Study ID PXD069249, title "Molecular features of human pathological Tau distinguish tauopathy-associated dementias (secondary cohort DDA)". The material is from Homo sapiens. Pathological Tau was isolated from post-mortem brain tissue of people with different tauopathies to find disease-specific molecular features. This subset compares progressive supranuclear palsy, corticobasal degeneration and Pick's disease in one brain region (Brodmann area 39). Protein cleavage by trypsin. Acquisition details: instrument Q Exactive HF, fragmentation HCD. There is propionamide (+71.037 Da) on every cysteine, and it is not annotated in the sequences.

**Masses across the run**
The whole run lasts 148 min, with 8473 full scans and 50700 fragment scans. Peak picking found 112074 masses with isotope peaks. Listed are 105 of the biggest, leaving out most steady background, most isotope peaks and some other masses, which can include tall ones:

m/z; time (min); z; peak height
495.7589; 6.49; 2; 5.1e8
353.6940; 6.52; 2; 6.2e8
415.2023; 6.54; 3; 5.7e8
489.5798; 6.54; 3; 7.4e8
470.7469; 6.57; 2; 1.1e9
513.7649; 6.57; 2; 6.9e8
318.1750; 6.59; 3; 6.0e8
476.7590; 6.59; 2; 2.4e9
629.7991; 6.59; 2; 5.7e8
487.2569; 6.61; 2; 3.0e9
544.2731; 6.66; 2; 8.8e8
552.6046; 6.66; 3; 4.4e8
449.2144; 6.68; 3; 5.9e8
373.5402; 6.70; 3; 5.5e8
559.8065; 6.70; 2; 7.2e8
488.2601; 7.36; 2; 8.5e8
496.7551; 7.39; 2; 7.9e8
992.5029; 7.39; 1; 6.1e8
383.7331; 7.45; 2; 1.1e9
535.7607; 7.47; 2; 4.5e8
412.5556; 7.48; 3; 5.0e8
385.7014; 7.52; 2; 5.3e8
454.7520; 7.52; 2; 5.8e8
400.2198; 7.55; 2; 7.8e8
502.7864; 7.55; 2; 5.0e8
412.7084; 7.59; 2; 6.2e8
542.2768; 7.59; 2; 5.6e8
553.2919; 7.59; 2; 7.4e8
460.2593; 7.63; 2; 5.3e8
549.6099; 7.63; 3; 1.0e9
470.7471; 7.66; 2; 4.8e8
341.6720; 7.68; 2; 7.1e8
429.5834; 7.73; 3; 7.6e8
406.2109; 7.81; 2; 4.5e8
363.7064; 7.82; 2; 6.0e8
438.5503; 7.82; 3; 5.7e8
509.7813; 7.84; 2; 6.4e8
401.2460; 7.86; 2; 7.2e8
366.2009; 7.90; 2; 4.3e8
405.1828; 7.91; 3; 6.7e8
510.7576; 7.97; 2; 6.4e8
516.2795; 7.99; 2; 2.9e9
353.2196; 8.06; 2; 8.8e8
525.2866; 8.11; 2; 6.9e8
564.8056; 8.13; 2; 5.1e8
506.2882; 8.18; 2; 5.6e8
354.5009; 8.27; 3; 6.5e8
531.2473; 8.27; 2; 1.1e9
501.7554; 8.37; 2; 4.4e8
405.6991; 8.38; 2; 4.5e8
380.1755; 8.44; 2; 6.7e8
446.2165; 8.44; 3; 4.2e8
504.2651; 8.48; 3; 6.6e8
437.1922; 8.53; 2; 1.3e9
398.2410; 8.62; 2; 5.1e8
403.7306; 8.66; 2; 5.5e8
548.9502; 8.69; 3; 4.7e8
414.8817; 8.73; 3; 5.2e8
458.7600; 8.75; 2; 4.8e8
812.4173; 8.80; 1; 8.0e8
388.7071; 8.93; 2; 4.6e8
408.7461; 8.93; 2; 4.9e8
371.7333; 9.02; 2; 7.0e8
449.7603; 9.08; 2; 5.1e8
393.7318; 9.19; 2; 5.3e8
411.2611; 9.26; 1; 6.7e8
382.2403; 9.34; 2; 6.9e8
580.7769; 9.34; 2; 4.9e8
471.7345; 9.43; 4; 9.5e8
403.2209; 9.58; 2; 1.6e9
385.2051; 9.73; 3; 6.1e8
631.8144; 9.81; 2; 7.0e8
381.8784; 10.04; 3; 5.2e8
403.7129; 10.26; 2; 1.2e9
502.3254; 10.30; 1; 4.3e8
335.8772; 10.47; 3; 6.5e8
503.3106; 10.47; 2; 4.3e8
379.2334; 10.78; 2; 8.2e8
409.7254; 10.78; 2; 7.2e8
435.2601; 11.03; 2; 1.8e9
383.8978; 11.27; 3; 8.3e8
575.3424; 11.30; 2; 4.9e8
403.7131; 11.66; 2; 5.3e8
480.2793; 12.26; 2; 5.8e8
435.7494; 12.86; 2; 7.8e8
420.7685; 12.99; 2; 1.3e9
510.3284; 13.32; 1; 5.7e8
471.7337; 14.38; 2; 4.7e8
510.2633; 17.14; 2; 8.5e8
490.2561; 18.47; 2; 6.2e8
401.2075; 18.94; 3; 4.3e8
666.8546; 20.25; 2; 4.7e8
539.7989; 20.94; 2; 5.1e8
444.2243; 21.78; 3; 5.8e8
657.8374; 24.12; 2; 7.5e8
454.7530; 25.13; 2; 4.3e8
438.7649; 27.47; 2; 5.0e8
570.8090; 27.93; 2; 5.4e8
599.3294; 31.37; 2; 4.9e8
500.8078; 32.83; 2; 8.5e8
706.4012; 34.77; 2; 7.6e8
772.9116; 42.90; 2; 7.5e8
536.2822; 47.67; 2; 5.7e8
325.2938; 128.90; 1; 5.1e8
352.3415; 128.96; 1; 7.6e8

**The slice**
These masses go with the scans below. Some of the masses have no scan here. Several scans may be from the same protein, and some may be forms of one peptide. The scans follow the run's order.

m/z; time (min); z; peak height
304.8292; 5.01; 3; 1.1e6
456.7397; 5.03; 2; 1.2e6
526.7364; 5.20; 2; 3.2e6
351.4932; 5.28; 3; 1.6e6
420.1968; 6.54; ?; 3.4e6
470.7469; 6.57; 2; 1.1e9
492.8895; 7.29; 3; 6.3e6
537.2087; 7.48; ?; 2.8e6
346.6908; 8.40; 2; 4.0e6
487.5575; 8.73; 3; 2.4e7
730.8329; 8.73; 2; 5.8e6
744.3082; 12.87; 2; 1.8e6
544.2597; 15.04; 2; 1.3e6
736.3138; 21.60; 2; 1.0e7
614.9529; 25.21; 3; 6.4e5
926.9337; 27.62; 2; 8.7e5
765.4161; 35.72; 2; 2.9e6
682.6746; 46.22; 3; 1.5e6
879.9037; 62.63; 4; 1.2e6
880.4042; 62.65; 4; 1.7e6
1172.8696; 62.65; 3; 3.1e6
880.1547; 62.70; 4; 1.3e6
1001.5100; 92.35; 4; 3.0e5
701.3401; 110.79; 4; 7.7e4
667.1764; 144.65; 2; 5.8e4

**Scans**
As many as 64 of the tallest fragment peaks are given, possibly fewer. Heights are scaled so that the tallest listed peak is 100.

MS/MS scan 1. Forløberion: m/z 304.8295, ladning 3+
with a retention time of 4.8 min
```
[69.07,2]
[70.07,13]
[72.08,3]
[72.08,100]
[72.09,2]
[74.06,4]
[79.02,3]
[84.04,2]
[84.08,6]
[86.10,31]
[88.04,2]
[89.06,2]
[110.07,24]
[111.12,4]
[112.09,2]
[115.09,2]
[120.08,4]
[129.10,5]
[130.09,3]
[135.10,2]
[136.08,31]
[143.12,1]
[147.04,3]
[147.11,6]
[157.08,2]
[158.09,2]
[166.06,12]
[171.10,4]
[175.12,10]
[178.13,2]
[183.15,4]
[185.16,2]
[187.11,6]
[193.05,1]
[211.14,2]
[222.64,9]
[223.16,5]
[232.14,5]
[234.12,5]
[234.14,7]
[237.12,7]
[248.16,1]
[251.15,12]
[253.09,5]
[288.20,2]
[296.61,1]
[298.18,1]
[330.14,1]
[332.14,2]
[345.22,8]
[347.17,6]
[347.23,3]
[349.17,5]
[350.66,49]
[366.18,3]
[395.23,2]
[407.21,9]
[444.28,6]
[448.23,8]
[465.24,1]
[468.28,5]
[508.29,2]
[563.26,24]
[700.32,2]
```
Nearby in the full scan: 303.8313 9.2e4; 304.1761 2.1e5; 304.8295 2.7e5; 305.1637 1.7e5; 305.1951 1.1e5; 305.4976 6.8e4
Top candidate: VIHDVCR, probability 0.99
From: Fibrillin-1 (FBN1, P35555)
Marked peaks:
mz,ion
72.08,Imm-V
350.66,y(5)^2
86.10,Imm-L/I
563.26,y(4)
110.07,Imm-H
251.15,IH internal
175.12,y(1)
407.21,y(6)^2
448.23,y(3)
349.17,y(2)
253.09,HD internal
223.16,IH-CO internal
366.18,IHD internal
332.14,y(2)-NH3
700.32,y(5)
88.04,Imm-D
158.09,y(1)-NH3
185.16,a(2)
112.09,Imm-R-NH3
465.24,b(4)

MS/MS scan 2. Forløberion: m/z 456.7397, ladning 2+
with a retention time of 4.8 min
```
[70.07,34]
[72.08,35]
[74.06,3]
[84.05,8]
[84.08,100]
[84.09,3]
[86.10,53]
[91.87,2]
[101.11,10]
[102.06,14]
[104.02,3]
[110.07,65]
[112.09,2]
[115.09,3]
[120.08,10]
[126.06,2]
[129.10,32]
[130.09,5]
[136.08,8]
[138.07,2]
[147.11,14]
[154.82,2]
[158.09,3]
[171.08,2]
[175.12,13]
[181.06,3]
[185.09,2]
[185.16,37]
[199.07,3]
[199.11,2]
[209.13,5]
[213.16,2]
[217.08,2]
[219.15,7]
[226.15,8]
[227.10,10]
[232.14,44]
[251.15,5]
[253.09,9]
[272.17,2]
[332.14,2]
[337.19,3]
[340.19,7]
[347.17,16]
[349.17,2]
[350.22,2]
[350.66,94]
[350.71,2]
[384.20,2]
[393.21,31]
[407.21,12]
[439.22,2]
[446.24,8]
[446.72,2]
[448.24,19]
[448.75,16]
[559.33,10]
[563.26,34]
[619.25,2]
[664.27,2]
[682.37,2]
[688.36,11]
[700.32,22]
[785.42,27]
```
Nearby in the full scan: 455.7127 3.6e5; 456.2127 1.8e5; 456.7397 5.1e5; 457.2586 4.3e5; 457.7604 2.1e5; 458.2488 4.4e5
Same neutral mass as scan 1, at another charge and at about the same time. The peaks in common include scan 1's y(1), y(2), y(3), y(4), y(5), y(5)^2 and y(6)^2.
Top candidate: VIHDVCR, probability 0.99
From: Fibrillin-1 (FBN1, P35555)
Marked peaks:
mz,ion
350.66,y(5)^2
110.07,Imm-H
86.10,Imm-L/I
185.16,a(2)
72.08,Imm-V
563.26,y(4)
700.32,y(5)
448.24,y(3)
175.12,y(1)
407.21,y(6)^2
253.09,HD internal
251.15,IH internal
158.09,y(1)-NH3
349.17,y(2)
350.22,b(3)
332.14,y(2)-NH3
112.09,Imm-R-NH3
213.16,b(2)

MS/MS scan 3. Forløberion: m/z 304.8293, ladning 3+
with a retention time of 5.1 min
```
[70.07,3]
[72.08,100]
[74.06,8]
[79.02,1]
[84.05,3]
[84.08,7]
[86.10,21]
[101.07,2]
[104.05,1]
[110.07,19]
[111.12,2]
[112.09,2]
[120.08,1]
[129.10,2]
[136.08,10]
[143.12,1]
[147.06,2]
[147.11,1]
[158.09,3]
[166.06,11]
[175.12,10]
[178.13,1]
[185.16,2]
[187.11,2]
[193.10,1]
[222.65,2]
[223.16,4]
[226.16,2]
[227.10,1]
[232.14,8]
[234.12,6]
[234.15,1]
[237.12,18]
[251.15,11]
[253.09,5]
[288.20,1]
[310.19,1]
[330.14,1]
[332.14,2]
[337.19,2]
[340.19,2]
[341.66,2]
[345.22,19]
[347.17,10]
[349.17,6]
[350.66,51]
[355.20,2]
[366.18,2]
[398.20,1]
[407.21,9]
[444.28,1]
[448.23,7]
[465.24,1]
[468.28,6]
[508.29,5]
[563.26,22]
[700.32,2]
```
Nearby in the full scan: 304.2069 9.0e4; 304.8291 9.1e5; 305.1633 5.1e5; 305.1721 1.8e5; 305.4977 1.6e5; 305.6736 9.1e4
Same precursor as scan 1 and at about the same time. Shared peaks include scan 1's b(4), y(1), y(2), y(3), y(4), y(5), y(5)^2 and y(6)^2.
Top candidate: VIHDVCR, probability 0.99
From: Fibrillin-1 (FBN1, P35555)
Marked peaks:
mz,ion
72.08,Imm-V
350.66,y(5)^2
563.26,y(4)
86.10,Imm-L/I
110.07,Imm-H
251.15,IH internal
175.12,y(1)
407.21,y(6)^2
448.23,y(3)
349.17,y(2)
253.09,HD internal
223.16,IH-CO internal
158.09,y(1)-NH3
700.32,y(5)
185.16,a(2)
332.14,y(2)-NH3
112.09,Imm-R-NH3
341.66,y(5)-H2O^2
465.24,b(4)
398.20,y(6)-H2O^2

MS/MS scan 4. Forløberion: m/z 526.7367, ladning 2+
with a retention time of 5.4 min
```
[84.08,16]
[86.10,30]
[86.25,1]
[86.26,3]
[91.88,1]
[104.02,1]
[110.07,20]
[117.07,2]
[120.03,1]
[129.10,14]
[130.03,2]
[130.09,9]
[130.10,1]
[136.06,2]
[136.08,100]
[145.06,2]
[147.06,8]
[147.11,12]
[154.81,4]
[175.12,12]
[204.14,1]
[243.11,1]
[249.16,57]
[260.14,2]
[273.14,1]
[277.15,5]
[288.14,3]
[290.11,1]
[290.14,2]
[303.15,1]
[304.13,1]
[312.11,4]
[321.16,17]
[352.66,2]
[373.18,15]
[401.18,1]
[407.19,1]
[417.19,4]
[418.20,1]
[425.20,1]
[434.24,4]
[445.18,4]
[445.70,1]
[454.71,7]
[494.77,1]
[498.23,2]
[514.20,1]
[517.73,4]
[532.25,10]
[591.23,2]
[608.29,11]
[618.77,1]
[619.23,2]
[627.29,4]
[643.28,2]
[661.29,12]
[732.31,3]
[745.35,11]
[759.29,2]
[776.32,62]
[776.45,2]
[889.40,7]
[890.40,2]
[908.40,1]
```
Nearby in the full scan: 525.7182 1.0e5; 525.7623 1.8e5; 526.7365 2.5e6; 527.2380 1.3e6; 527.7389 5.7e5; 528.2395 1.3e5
Top candidate: GSYHCICK, probability 0.99
From: Fibrillin-1 (FBN1, P35555)
Marked peaks:
mz,ion
136.08,Imm-Y
86.10,Imm-L/I
110.07,Imm-H
321.16,y(2)
84.08,Imm-K-NH3
373.18,y(5)^2
129.10,y(1)-H2O
147.11,y(1)
608.29,y(4)
745.35,y(5)
130.09,y(1)-NH3
454.71,y(6)^2
445.18,b(4)
417.19,a(4)
517.73,precursor-H2O^2
434.24,y(3)
312.11,HC internal
288.14,CI internal
732.31,b(6)
260.14,CI-CO internal
117.07,a(2)
498.23,y(7)^2
145.06,b(2)
619.23,b(5)
591.23,a(5)
303.15,y(2)-H2O
290.11,b(3)-H2O
304.13,y(2)-NH3
Looks chimeric with: YIDENQDR (2+), giving y(1) 175.12, b(2) 277.15, y(2) 290.14, y(3) 418.20, y(4) 532.25, y(5) 661.29, y(6) 776.32, y(7) 889.40

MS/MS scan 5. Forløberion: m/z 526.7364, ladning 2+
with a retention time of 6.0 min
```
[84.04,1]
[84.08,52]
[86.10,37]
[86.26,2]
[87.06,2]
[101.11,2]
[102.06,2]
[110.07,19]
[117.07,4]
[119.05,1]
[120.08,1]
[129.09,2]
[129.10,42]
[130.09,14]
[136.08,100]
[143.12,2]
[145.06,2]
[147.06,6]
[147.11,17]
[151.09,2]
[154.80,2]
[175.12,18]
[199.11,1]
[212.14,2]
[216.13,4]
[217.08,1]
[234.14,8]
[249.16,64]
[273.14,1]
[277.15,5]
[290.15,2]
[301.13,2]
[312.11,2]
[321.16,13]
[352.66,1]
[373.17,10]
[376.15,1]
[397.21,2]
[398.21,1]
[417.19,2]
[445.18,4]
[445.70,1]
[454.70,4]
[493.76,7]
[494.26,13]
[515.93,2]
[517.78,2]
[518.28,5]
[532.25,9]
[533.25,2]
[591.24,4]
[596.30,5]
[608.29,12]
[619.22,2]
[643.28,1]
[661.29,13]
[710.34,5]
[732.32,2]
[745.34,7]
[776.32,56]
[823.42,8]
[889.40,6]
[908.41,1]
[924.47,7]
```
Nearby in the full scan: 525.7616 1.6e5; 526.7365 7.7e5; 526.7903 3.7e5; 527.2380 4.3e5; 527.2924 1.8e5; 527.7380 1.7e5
The same precursor as scan 4. Recurring here: scan 4's b(5), b(6), y(1), y(2), y(4), y(5), y(5)^2 and y(6)^2.
Top candidate: GSYHCICK, probability 0.95
From: Fibrillin-1 (FBN1, P35555)
Marked peaks:
mz,ion
136.08,Imm-Y
84.08,Imm-K-NH3
129.10,y(1)-H2O
86.10,Imm-L/I
110.07,Imm-H
147.11,y(1)
130.09,y(1)-NH3
321.16,y(2)
608.29,y(4)
373.17,y(5)^2
745.34,y(5)
454.70,y(6)^2
117.07,a(2)
445.18,b(4)
591.24,a(5)
101.11,Imm-K
145.06,b(2)
732.32,b(6)
619.22,b(5)
417.19,a(4)
908.41,y(6)
Looks chimeric with: YIDENQDR (2+), giving y(1) 175.12, b(2) 277.15, y(2) 290.15, y(4) 532.25, y(5) 661.29, y(6) 776.32, y(7) 889.40

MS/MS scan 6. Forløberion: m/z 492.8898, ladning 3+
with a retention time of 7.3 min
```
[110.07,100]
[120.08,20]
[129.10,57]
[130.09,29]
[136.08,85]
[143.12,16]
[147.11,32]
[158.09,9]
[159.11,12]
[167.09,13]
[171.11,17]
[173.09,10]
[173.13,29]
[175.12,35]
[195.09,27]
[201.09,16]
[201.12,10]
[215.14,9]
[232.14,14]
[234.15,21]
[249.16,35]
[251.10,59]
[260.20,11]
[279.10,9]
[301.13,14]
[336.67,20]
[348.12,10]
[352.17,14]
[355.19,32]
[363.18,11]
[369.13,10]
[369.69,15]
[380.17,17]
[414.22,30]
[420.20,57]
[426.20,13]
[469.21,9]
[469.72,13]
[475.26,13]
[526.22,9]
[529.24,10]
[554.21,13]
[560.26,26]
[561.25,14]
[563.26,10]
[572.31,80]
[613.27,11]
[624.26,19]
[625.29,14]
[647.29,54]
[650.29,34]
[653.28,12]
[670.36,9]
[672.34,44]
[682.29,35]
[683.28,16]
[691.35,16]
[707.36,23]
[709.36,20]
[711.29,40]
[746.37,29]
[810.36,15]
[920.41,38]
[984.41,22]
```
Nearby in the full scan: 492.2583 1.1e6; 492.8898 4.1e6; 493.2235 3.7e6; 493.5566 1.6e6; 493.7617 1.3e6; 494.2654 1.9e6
Top candidate: IGQGHCVSGM(+15.99)GMGR, probability 0.99
From: Fibrillin-1 (FBN1, P35555)
Marked peaks:
mz,ion
110.07,Imm-H
420.20,y(4)
647.29,y(7)-CH4SO
711.29,y(7)
920.41,y(9)-CH4SO
175.12,y(1)
682.29,y(13)^2
650.29,y(13)-CH4SO^2
746.37,y(8)-CH4SO
560.26,y(6)-CH4SO
984.41,y(9)
624.26,y(6)
171.11,b(2)
380.17,GQGH internal
143.12,a(2)
810.36,y(8)
561.25,y(10)^2
232.14,y(2)
363.18,y(3)
529.24,b(10)^2
369.13,GHC internal
158.09,y(1)-NH3

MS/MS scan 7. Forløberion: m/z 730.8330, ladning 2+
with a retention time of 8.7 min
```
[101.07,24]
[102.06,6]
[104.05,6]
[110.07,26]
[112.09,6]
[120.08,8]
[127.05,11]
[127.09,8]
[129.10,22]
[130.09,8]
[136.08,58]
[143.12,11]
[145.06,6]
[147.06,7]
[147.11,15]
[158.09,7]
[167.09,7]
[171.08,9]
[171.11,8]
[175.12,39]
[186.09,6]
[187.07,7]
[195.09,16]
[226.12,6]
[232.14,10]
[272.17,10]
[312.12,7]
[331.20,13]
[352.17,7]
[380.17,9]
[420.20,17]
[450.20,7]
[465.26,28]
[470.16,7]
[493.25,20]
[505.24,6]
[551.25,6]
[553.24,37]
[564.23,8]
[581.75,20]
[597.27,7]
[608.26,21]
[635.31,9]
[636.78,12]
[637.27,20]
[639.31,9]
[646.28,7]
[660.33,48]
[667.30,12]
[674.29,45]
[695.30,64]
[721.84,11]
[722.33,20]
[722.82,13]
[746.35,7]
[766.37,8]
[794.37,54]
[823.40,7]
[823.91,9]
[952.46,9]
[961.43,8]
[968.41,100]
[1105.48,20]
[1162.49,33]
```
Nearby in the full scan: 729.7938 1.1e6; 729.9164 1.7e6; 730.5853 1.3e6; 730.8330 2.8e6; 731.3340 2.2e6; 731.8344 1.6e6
Compared with scan 6, this peptide measures about 16.00 Da lighter. The peaks in common include scan 6's b(2), y(1), y(2) and y(4). Moved by the same mass, divided by the ion's charge: that scan's y(6) to 608.26, y(7) to 695.30, y(8) to 794.37, y(9) to 968.41, y(10)^2 to 553.24.
Top candidate: IGQGHCVSGMGMGR, probability 0.99
From: Fibrillin-1 (FBN1, P35555)
Marked peaks:
mz,ion
968.41,y(9)
695.30,y(7)
794.37,y(8)
674.29,y(13)^2
175.12,y(1)
553.24,y(10)^2
1162.49,y(11)
465.26,a(5)
110.07,Imm-H
101.07,Imm-Q
608.26,y(6)
1105.48,y(10)
493.25,b(5)
637.27,y(12)-NH3^2
581.75,y(11)^2
420.20,y(4)
195.09,GH internal
636.78,y(12)-H2O^2
667.30,b(6)
721.84,precursor-H2O^2
143.12,a(2)
127.05,SG-H2O internal
232.14,y(2)
380.17,GQGH internal
639.31,a(6)
171.11,b(2)
766.37,b(7)
312.12,HC internal
158.09,y(1)-NH3
167.09,GH-CO internal
112.09,Imm-R-NH3
551.25,y(5)
145.06,SG internal
104.05,Imm-M
186.09,GQ internal

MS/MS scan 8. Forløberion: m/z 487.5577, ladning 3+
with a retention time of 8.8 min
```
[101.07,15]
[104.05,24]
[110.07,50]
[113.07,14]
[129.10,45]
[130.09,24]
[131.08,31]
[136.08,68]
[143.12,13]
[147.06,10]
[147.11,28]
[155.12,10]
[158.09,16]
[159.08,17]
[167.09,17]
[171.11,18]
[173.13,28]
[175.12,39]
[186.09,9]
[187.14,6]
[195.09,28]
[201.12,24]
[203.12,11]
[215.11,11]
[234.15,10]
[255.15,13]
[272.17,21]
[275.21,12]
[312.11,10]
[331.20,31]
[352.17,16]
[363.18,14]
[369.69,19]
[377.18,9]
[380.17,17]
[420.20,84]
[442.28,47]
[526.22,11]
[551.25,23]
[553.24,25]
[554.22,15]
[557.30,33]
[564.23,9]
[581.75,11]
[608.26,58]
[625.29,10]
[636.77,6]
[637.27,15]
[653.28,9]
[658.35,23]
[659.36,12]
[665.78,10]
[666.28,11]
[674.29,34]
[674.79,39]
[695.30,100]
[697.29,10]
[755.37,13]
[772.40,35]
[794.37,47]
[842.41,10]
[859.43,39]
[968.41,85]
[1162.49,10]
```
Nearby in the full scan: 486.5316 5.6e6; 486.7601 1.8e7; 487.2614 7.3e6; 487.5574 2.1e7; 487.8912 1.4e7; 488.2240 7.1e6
Same neutral mass as scan 7, at another charge and at about the same time. The peaks in common include scan 7's y(6), y(7), y(8), y(9), y(10)^2, y(11), y(11)^2 and y(13)^2.
Top candidate: IGQGHCVSGMGMGR, probability 0.99
From: Fibrillin-1 (FBN1, P35555)
Marked peaks:
mz,ion
695.30,y(7)
968.41,y(9)
420.20,y(4)
608.26,y(6)
110.07,Imm-H
794.37,y(8)
175.12,y(1)
674.29,y(13)^2
195.09,GH internal
553.24,y(10)^2
104.05,Imm-M
551.25,y(5)
171.11,b(2)
167.09,GH-CO internal
380.17,GQGH internal
158.09,y(1)-NH3
101.07,Imm-Q
637.27,y(12)-NH3^2
363.18,y(3)
143.12,a(2)
215.11,y(2)-NH3
666.28,y(13)-NH3^2 iso1
581.75,y(11)^2
1162.49,y(11)
665.78,y(13)-NH3^2
312.11,HC internal
186.09,GQ internal
636.77,y(12)-H2O^2

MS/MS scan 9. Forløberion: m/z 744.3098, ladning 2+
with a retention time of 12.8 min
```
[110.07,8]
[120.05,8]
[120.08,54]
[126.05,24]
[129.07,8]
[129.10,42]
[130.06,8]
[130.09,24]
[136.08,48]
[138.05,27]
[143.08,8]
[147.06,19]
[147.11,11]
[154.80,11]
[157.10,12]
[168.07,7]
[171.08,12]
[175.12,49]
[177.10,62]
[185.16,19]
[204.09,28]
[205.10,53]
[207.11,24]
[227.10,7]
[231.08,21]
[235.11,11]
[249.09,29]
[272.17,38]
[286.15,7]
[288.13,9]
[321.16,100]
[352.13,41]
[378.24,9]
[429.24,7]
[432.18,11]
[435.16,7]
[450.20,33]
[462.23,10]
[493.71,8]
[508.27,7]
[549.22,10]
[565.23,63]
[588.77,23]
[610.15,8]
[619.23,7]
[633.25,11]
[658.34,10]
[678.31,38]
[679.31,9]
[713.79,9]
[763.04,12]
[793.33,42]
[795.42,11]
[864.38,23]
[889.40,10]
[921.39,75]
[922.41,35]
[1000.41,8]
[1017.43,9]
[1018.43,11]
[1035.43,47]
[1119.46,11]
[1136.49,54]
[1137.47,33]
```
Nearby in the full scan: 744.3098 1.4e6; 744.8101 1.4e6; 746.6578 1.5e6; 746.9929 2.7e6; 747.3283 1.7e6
Top candidate: GFM(+15.99)TNGADIDECK, probability 0.99
From: Fibrillin-1 (FBN1, P35555)
Marked peaks:
mz,ion
321.16,y(2)
921.39,y(8)
565.23,y(4)
177.10,a(2)
120.08,Imm-F
1136.49,y(10)
205.10,b(2)
1035.43,y(9)
793.33,y(6)
129.10,y(1)-H2O
352.13,b(3)
678.31,y(5)
450.20,y(3)
249.09,M(+15.99)T internal
130.09,y(1)-NH3
864.38,y(7)
231.08,M(+15.99)T-H2O internal
147.11,y(1)
1018.43,y(9)-NH3
432.18,y(3)-H2O
633.25,y(11)-H2O^2
1119.46,y(10)-NH3
1017.43,y(9)-H2O
288.13,b(3)-CH4SO
129.07,GA internal
435.16,b(4)-H2O

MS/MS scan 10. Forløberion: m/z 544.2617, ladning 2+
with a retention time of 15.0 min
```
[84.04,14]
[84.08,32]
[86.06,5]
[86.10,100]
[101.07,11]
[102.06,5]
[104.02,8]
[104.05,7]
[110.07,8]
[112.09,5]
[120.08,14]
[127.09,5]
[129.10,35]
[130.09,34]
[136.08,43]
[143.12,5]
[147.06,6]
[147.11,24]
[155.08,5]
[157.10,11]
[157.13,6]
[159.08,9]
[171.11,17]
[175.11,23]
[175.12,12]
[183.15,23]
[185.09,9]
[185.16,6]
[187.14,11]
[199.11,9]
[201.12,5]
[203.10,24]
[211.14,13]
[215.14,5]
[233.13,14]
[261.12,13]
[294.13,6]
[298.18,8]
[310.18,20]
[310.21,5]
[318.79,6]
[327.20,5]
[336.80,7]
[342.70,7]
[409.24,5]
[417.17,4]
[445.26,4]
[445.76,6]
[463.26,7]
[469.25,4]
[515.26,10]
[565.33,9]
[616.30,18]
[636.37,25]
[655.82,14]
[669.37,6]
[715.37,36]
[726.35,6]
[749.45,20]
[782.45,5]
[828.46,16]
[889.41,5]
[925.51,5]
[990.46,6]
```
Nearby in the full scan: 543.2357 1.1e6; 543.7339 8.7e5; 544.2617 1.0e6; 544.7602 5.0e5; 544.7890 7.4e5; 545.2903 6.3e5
Top candidate: PTYCLEYK, probability 0.99
From: Glycerophosphocholine cholinephosphodiesterase ENPP6 (ENPP6, Q6UWR7)
Marked peaks:
mz,ion
86.10,Imm-L/I
136.08,Imm-Y
129.10,y(1)-H2O
130.09,y(1)-NH3
84.08,Imm-K-NH3
147.11,y(1)
310.18,y(2)
171.11,a(2)
84.04,Imm-E-H2O
199.11,b(2)
990.46,y(7)
726.35,y(5)
102.06,Imm-E
889.41,y(6)

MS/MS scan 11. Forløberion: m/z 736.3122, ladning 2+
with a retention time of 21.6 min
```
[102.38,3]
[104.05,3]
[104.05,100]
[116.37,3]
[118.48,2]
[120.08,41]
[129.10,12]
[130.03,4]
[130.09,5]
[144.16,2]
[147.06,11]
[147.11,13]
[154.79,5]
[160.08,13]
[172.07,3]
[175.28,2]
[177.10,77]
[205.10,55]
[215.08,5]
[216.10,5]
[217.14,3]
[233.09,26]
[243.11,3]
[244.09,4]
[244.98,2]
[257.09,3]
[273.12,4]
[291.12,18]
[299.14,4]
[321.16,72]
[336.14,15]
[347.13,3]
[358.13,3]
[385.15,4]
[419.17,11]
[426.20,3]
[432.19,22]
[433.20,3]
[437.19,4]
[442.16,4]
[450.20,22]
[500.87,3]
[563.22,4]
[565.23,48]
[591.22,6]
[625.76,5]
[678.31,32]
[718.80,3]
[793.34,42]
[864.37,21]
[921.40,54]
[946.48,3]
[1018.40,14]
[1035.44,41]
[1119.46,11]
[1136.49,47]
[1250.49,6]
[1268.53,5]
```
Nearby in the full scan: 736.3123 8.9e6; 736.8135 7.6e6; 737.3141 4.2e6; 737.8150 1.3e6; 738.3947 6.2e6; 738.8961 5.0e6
Against scan 9, the neutral mass is about 16.00 Da lighter. Shared peaks include scan 9's y(2), y(3), y(4), y(5), y(6), y(8), y(9) and y(10). Shifted by that mass: that scan's b(3) to 336.14.
Top candidate: GFMTNGADIDECK, probability 0.99
From: Fibrillin-1 (FBN1, P35555)
Marked peaks:
mz,ion
104.05,Imm-M
177.10,a(2)
321.16,y(2)
205.10,b(2)
921.40,y(8)
565.23,y(4)
1136.49,y(10)
793.34,y(6)
120.08,Imm-F
1035.44,y(9)
678.31,y(5)
233.09,MT internal
450.20,y(3)
432.19,y(3)-H2O
336.14,b(3)
147.11,y(1)
129.10,y(1)-H2O
419.17,b(4)-H2O
1119.46,y(10)-NH3
591.22,b(6)-NH3
1250.49,y(11)-NH3
215.08,MT-H2O internal
130.09,y(1)-NH3
216.10,TN internal
273.12,TNG internal
437.19,b(4)
244.09,GAD internal
172.07,NG internal
358.13,NGAD internal
243.11,NGA internal

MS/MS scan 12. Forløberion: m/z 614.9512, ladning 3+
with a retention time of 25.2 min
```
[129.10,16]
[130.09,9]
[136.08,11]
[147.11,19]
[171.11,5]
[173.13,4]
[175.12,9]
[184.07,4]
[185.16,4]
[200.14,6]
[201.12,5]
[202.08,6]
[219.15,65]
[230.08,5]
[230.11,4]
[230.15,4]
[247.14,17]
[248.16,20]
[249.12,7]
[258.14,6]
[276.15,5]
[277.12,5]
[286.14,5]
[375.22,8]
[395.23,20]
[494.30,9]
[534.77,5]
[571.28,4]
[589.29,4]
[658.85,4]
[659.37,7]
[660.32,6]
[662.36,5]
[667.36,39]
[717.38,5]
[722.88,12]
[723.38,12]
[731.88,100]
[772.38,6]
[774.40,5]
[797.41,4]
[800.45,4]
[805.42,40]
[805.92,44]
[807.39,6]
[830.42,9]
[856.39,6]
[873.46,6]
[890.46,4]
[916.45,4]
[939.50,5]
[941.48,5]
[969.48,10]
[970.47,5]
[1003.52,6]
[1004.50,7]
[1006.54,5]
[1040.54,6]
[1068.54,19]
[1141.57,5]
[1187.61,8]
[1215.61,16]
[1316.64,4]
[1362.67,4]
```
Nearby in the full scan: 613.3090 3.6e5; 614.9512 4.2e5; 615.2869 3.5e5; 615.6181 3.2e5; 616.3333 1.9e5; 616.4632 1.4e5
Top candidate: NDANCIHMVDNGIVEK, probability 0.90
From: Rap1 GTPase-GDP dissociation stimulator 1 (RAP1GDS1, P52306)
Marked peaks:
mz,ion
147.11,y(1)
129.10,y(1)-H2O
130.09,y(1)-NH3
375.22,y(3)
1004.50,y(9)
659.37,y(6)
873.46,y(8)
202.08,a(2)
258.14,y(2)-H2O
856.39,y(15)-NH3^2
807.39,y(14)^2
230.08,b(2)
276.15,y(2)
1141.57,y(10)
774.40,y(7)
571.28,y(10)^2

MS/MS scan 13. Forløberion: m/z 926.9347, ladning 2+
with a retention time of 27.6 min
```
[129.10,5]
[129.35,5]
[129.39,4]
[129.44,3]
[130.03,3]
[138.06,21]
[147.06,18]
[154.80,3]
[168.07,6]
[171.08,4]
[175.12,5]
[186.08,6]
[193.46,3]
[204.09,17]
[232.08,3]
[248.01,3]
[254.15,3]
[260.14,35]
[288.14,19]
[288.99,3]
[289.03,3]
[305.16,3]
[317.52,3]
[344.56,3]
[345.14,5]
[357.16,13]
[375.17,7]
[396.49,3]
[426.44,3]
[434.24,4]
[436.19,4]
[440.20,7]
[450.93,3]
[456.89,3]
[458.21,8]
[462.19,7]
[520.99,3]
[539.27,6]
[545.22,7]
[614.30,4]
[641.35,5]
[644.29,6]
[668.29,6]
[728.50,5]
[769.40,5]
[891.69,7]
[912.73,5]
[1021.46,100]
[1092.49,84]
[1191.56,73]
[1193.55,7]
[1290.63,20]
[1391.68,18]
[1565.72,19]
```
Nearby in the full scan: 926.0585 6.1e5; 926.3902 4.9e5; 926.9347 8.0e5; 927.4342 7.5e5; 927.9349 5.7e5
Top candidate: CICTVVAPQQTMCSR, probability 0.99
From: Noelin (OLFM1, Q99784)
Marked peaks:
mz,ion
1021.46,y(8)
1092.49,y(9)
1191.56,y(10)
260.14,a(2)
1290.63,y(11)
288.14,b(2)
1565.72,y(13)
1391.68,y(12)
147.06,a(1)
357.16,CTV-H2O internal
545.22,b(4)-H2O
462.19,b(3)
375.17,CTV internal
644.29,b(5)-H2O
175.12,y(1)

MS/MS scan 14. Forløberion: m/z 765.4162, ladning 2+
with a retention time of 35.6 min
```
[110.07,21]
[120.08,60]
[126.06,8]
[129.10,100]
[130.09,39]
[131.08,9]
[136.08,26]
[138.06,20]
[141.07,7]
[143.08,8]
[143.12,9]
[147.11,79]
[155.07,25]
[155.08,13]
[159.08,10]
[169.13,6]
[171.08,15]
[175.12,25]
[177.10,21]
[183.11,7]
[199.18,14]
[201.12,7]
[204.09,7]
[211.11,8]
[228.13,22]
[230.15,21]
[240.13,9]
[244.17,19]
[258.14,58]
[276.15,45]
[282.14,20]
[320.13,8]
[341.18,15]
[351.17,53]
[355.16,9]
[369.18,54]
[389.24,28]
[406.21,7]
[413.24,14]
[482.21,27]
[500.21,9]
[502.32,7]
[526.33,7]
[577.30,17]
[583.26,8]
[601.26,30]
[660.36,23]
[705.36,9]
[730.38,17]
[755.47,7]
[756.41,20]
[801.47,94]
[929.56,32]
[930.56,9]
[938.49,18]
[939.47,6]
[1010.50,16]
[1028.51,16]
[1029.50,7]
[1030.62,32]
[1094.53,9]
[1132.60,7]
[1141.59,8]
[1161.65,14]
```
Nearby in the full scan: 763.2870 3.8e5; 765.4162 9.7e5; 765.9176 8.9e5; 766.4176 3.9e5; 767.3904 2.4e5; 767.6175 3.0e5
Top candidate: (-17.03)-QVASMTKPTTIIEK, probability 0.99
From: Fatty acid-binding protein, heart (FABP3, P05413)
Marked peaks:
mz,ion
129.10,y(1)-H2O
801.47,y(7)
147.11,y(1)
258.14,y(2)-H2O
369.18,b(4)
351.17,b(4)-H2O
276.15,y(2)
130.09,y(1)-NH3
929.56,y(8)
1030.62,y(9)
601.26,b(6)
389.24,y(3)
482.21,b(5)-H2O
660.36,y(12)^2
230.15,TK internal
756.41,precursor-H2O^2
282.14,b(3)
1028.51,b(10)
1010.50,b(10)-H2O
341.18,a(4)
413.24,PTTI internal
1161.65,y(10)
159.08,AS internal
500.21,b(5)
131.08,AS-CO internal
1141.59,b(11)
320.13,SMT internal
211.11,b(2)
583.26,b(6)-H2O
183.11,a(2)
526.33,PTTII internal
141.07,AS-H2O internal
502.32,y(4)

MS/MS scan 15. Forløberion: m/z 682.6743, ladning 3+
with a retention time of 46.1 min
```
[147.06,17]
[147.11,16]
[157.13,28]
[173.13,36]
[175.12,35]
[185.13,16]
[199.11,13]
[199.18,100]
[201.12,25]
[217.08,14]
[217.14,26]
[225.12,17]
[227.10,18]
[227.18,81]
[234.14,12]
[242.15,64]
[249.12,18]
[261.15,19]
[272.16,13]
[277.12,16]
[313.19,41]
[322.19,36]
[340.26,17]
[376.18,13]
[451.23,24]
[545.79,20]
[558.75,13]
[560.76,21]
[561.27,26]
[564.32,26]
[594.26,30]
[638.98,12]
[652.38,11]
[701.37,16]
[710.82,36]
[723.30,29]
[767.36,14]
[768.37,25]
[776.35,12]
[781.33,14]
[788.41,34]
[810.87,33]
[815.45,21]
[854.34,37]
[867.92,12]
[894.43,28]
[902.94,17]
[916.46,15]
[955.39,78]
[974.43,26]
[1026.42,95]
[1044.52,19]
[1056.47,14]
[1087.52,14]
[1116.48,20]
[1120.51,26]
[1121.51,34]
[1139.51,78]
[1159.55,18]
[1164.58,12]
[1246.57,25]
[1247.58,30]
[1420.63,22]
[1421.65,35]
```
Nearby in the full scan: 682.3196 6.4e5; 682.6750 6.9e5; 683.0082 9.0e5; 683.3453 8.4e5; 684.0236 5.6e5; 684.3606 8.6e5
Top candidate: IQALSLCSDQQSHLEFR, probability 0.99
From: Vitamin K-dependent protein S (PROS1, P07225)
Marked peaks:
mz,ion
242.15,b(2)
313.19,b(3)
710.82,y(11)^2
322.19,y(2)
175.12,y(1)
788.41,y(6)
810.87,y(13)^2
1247.58,y(10) iso1
894.43,y(15)-NH3^2
564.32,y(4)
1246.57,y(10)
451.23,y(3)
1420.63,y(11)
1044.52,y(8)
1159.55,y(9)
902.94,y(15)^2
225.12,b(2)-NH3
701.37,y(5)
916.46,y(7)
767.36,y(12)^2
272.16,ALS internal

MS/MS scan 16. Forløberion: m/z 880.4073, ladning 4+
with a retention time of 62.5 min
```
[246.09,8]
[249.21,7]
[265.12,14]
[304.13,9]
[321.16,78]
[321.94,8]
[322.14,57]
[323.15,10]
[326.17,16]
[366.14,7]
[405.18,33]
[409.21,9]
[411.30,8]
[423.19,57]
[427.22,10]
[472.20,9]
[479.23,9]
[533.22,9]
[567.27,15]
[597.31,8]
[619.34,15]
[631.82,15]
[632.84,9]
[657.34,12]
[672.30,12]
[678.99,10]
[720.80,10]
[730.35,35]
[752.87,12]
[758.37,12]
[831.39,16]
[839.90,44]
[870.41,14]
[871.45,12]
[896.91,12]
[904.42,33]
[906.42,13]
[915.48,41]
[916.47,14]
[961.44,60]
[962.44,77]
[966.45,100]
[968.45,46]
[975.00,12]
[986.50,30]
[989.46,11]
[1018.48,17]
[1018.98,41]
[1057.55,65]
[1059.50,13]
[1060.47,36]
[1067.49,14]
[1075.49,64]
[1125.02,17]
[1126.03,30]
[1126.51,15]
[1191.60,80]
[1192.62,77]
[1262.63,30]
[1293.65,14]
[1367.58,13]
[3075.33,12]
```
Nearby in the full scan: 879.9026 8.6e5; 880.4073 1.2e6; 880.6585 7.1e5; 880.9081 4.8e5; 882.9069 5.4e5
Top candidate: TGYTPDITGTSCVDLNECNQAPKPCNFICK with an M+2 precursor, probability 0.90
From: Fibrillin-1 (FBN1, P35555)
Marked peaks:
mz,ion
966.45,y(7)
1191.60,y(9)
321.16,y(2)
1075.49,y(17)^2
961.44,y(15)^2
322.14,b(3)
423.19,b(4)
839.90,y(13)^2
730.35,b(7)-H2O
405.18,b(4)-H2O
904.42,y(14)^2
1262.63,y(10)
1125.02,y(18)^2
326.17,PDI internal
831.39,b(8)-H2O
631.82,y(10)^2
265.12,YT internal
906.42,b(9)
758.37,PKPCNF internal
752.87,y(12)^2
989.46,b(10)-H2O
678.99,y(16)^3
427.22,TPDI internal
304.13,b(3)-H2O
472.20,DLNE internal

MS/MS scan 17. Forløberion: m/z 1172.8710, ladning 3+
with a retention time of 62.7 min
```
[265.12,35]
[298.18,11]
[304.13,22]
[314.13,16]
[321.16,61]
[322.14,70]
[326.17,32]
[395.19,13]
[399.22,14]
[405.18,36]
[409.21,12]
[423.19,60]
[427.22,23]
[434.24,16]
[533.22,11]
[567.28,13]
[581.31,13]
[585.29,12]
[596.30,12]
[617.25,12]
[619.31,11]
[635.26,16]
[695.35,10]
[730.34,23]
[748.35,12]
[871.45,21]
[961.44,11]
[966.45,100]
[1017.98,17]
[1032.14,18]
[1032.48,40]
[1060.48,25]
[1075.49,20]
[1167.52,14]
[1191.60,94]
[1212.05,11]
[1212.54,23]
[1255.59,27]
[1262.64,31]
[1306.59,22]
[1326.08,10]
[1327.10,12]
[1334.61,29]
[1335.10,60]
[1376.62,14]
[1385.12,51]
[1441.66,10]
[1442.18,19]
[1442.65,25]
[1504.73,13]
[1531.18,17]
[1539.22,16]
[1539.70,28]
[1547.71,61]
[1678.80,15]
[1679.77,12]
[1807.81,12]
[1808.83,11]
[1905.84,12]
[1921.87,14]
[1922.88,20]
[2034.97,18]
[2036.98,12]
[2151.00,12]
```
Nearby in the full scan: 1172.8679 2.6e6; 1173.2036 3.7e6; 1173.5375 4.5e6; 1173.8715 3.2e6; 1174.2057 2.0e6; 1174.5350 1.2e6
Top candidate: TGYTPDITGTSCVDLNECNQAPKPCNFICK, probability 0.99
From: Fibrillin-1 (FBN1, P35555)
Marked peaks:
mz,ion
966.45,y(7)
1191.60,y(9)
322.14,b(3)
321.16,y(2)
1547.71,y(26)^2
423.19,b(4)
1385.12,y(23)^2
405.18,b(4)-H2O
265.12,YT internal
326.17,PDI internal
1262.64,y(10)
1334.61,y(22)^2
730.34,b(7)-H2O
427.22,TPDI internal
304.13,b(3)-H2O
1075.49,y(17)^2
1922.88,y(15) iso1
2034.97,y(16)
1017.98,y(16)^2
314.13,TPD internal
635.26,b(6)
434.24,y(3)
1678.80,y(13)
1376.62,y(23)-NH3^2
1921.87,y(15)
1504.73,y(12)
395.19,a(4)
581.31,y(4)
585.29,PDITGT internal
748.35,b(7)
1679.77,y(28)^2
617.25,b(6)-H2O
1807.81,y(14)
596.30,y(9)^2
1212.05,y(19)^2
961.44,y(15)^2
1326.08,y(22)-NH3^2
695.35,y(5)
1441.66,y(24)^2

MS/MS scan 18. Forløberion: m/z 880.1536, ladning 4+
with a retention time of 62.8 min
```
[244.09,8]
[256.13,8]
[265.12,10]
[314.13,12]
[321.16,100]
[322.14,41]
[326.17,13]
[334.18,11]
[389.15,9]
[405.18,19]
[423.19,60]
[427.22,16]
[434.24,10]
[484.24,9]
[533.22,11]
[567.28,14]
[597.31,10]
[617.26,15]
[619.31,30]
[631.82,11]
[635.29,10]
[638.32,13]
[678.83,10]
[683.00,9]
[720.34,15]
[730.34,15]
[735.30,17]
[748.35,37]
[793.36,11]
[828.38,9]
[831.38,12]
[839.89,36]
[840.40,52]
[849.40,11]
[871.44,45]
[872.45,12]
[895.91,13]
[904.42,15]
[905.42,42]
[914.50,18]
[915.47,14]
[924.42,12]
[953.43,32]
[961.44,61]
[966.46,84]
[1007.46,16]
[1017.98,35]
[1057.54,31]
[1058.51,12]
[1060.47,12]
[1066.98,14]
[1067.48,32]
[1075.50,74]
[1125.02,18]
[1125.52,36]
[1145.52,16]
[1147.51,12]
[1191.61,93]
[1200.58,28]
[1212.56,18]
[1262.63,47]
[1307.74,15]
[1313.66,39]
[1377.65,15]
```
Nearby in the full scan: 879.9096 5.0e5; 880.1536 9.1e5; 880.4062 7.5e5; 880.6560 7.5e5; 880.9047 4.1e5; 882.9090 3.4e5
Top candidate: TGYTPDITGTSCVDLNECNQAPKPCNFICK with an M+1 precursor, probability 0.99
From: Fibrillin-1 (FBN1, P35555)
Marked peaks:
mz,ion
321.16,y(2)
1191.61,y(9)
966.46,y(7)
1075.50,y(17)^2
961.44,y(15)^2
423.19,b(4)
840.40,y(13)^2 iso1
1262.63,y(10)
322.14,b(3)
748.35,b(7)
1125.52,y(18)^2 iso1
839.89,y(13)^2
1017.98,y(16)^2
1067.48,y(17)-NH3^2 iso1
405.18,b(4)-H2O
1125.02,y(18)^2
427.22,TPDI internal
1007.46,b(10)
730.34,b(7)-H2O
904.42,y(14)^2
617.26,b(6)-H2O
1066.98,y(17)-NH3^2
326.17,PDI internal
895.91,y(14)-NH3^2
831.38,b(8)-H2O
314.13,TPD internal
849.40,b(8)
631.82,y(10)^2
533.22,PCNF internal
265.12,YT internal
434.24,y(3)
389.15,CVD internal
484.24,PDITG internal
244.09,NE internal

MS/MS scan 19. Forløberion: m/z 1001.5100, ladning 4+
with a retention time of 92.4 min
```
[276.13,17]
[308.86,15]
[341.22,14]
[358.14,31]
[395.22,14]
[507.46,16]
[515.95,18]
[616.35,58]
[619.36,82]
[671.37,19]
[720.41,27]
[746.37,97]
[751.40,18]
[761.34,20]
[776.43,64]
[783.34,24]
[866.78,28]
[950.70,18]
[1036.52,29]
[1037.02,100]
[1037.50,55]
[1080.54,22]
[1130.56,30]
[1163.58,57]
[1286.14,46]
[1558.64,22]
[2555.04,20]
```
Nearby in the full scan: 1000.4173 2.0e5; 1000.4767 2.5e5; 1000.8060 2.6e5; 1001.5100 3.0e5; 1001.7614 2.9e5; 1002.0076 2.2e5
Top candidate: LQFQVPEGLCASSPTLTSPMEYPSPVNSLHTPPLHR with an M+1 precursor, probability 0.60
From: Protein-tyrosine kinase 2-beta (PTK2B, Q14289), if the peptide is right
Marked peaks:
mz,ion
1037.02,y(18)^2 iso1
619.36,y(5)
776.43,y(14)^2
616.35,b(5)
1286.14,y(23)^2
358.14,PME internal
1130.56,y(20)^2
1036.52,y(18)^2
720.41,y(6)

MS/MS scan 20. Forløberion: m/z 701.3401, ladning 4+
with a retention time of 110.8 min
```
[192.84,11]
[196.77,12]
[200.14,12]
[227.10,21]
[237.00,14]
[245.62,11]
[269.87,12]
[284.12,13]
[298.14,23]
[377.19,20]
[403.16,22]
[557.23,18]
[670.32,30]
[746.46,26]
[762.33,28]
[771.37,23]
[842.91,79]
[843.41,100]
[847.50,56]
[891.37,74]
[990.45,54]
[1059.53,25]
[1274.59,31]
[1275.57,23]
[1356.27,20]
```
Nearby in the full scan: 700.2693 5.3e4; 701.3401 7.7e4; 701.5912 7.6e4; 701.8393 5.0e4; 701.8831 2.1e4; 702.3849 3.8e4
Top candidate: ICDPGLTAFEPEALGNLVEGMDFHR, probability 0.90
From: Calcium/calmodulin-dependent protein kinase type II subunit delta (CAMK2D, Q13557)
Marked peaks:
mz,ion
843.41,y(15)^2 iso1
842.91,y(15)^2
891.37,y(7)
990.45,y(8)
1274.59,y(11)
670.32,b(6)
762.33,y(6)
298.14,PEA internal
771.37,b(7)
403.16,b(3)
227.10,EP internal

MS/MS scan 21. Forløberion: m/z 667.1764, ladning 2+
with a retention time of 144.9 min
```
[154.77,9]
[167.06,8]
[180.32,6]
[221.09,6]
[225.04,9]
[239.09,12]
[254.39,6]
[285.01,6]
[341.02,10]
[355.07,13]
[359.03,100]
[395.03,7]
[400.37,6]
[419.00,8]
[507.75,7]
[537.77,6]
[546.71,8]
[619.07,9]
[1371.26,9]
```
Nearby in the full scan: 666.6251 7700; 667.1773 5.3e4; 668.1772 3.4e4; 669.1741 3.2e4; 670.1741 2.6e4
Top candidate: unknown

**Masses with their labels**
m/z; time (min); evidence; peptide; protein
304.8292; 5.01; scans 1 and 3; VIHDVCR; FBN1
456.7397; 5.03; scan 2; VIHDVCR; FBN1
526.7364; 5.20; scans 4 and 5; GSYHCICK; FBN1
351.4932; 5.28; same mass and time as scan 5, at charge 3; GSYHCICK; FBN1
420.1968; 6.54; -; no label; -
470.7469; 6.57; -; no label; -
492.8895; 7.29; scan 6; IGQGHCVSGM(+15.99)GMGR; FBN1
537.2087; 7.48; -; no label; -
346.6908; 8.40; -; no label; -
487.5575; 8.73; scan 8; IGQGHCVSGMGMGR; FBN1
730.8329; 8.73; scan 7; IGQGHCVSGMGMGR; FBN1
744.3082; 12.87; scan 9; GFM(+15.99)TNGADIDECK; FBN1
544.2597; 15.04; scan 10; PTYCLEYK; ENPP6
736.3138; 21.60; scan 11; GFMTNGADIDECK; FBN1
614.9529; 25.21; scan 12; NDANCIHMVDNGIVEK; RAP1GDS1
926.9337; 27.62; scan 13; CICTVVAPQQTMCSR; OLFM1
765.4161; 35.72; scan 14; (-17.03)-QVASMTKPTTIIEK; FABP3
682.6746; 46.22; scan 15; IQALSLCSDQQSHLEFR; PROS1
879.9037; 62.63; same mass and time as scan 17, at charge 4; TGYTPDITGTSCVDLNECNQAPKPCNFICK; FBN1
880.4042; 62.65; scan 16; TGYTPDITGTSCVDLNECNQAPKPCNFICK with an M+2 precursor; FBN1
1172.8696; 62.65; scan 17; TGYTPDITGTSCVDLNECNQAPKPCNFICK; FBN1
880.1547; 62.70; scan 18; TGYTPDITGTSCVDLNECNQAPKPCNFICK with an M+1 precursor; FBN1
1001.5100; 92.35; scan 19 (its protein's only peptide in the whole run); LQFQVPEGLCASSPTLTSPMEYPSPVNSLHTPPLHR with an M+1 precursor (uncertain); PTK2B, if the peptide is right (rests on one peptide)
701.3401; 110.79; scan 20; ICDPGLTAFEPEALGNLVEGMDFHR; CAMK2D
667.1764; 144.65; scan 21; no label; -

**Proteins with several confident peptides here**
- Scans 1, 2, 3, 4, 5, 6, 7, 8, 9, 11, 16, 17 and 18: 5 peptides of Fibrillin-1 (FBN1, P35555). These scans cover residues 2395-2414, 2423-2460 and 2681-2694 of its 2871 residues.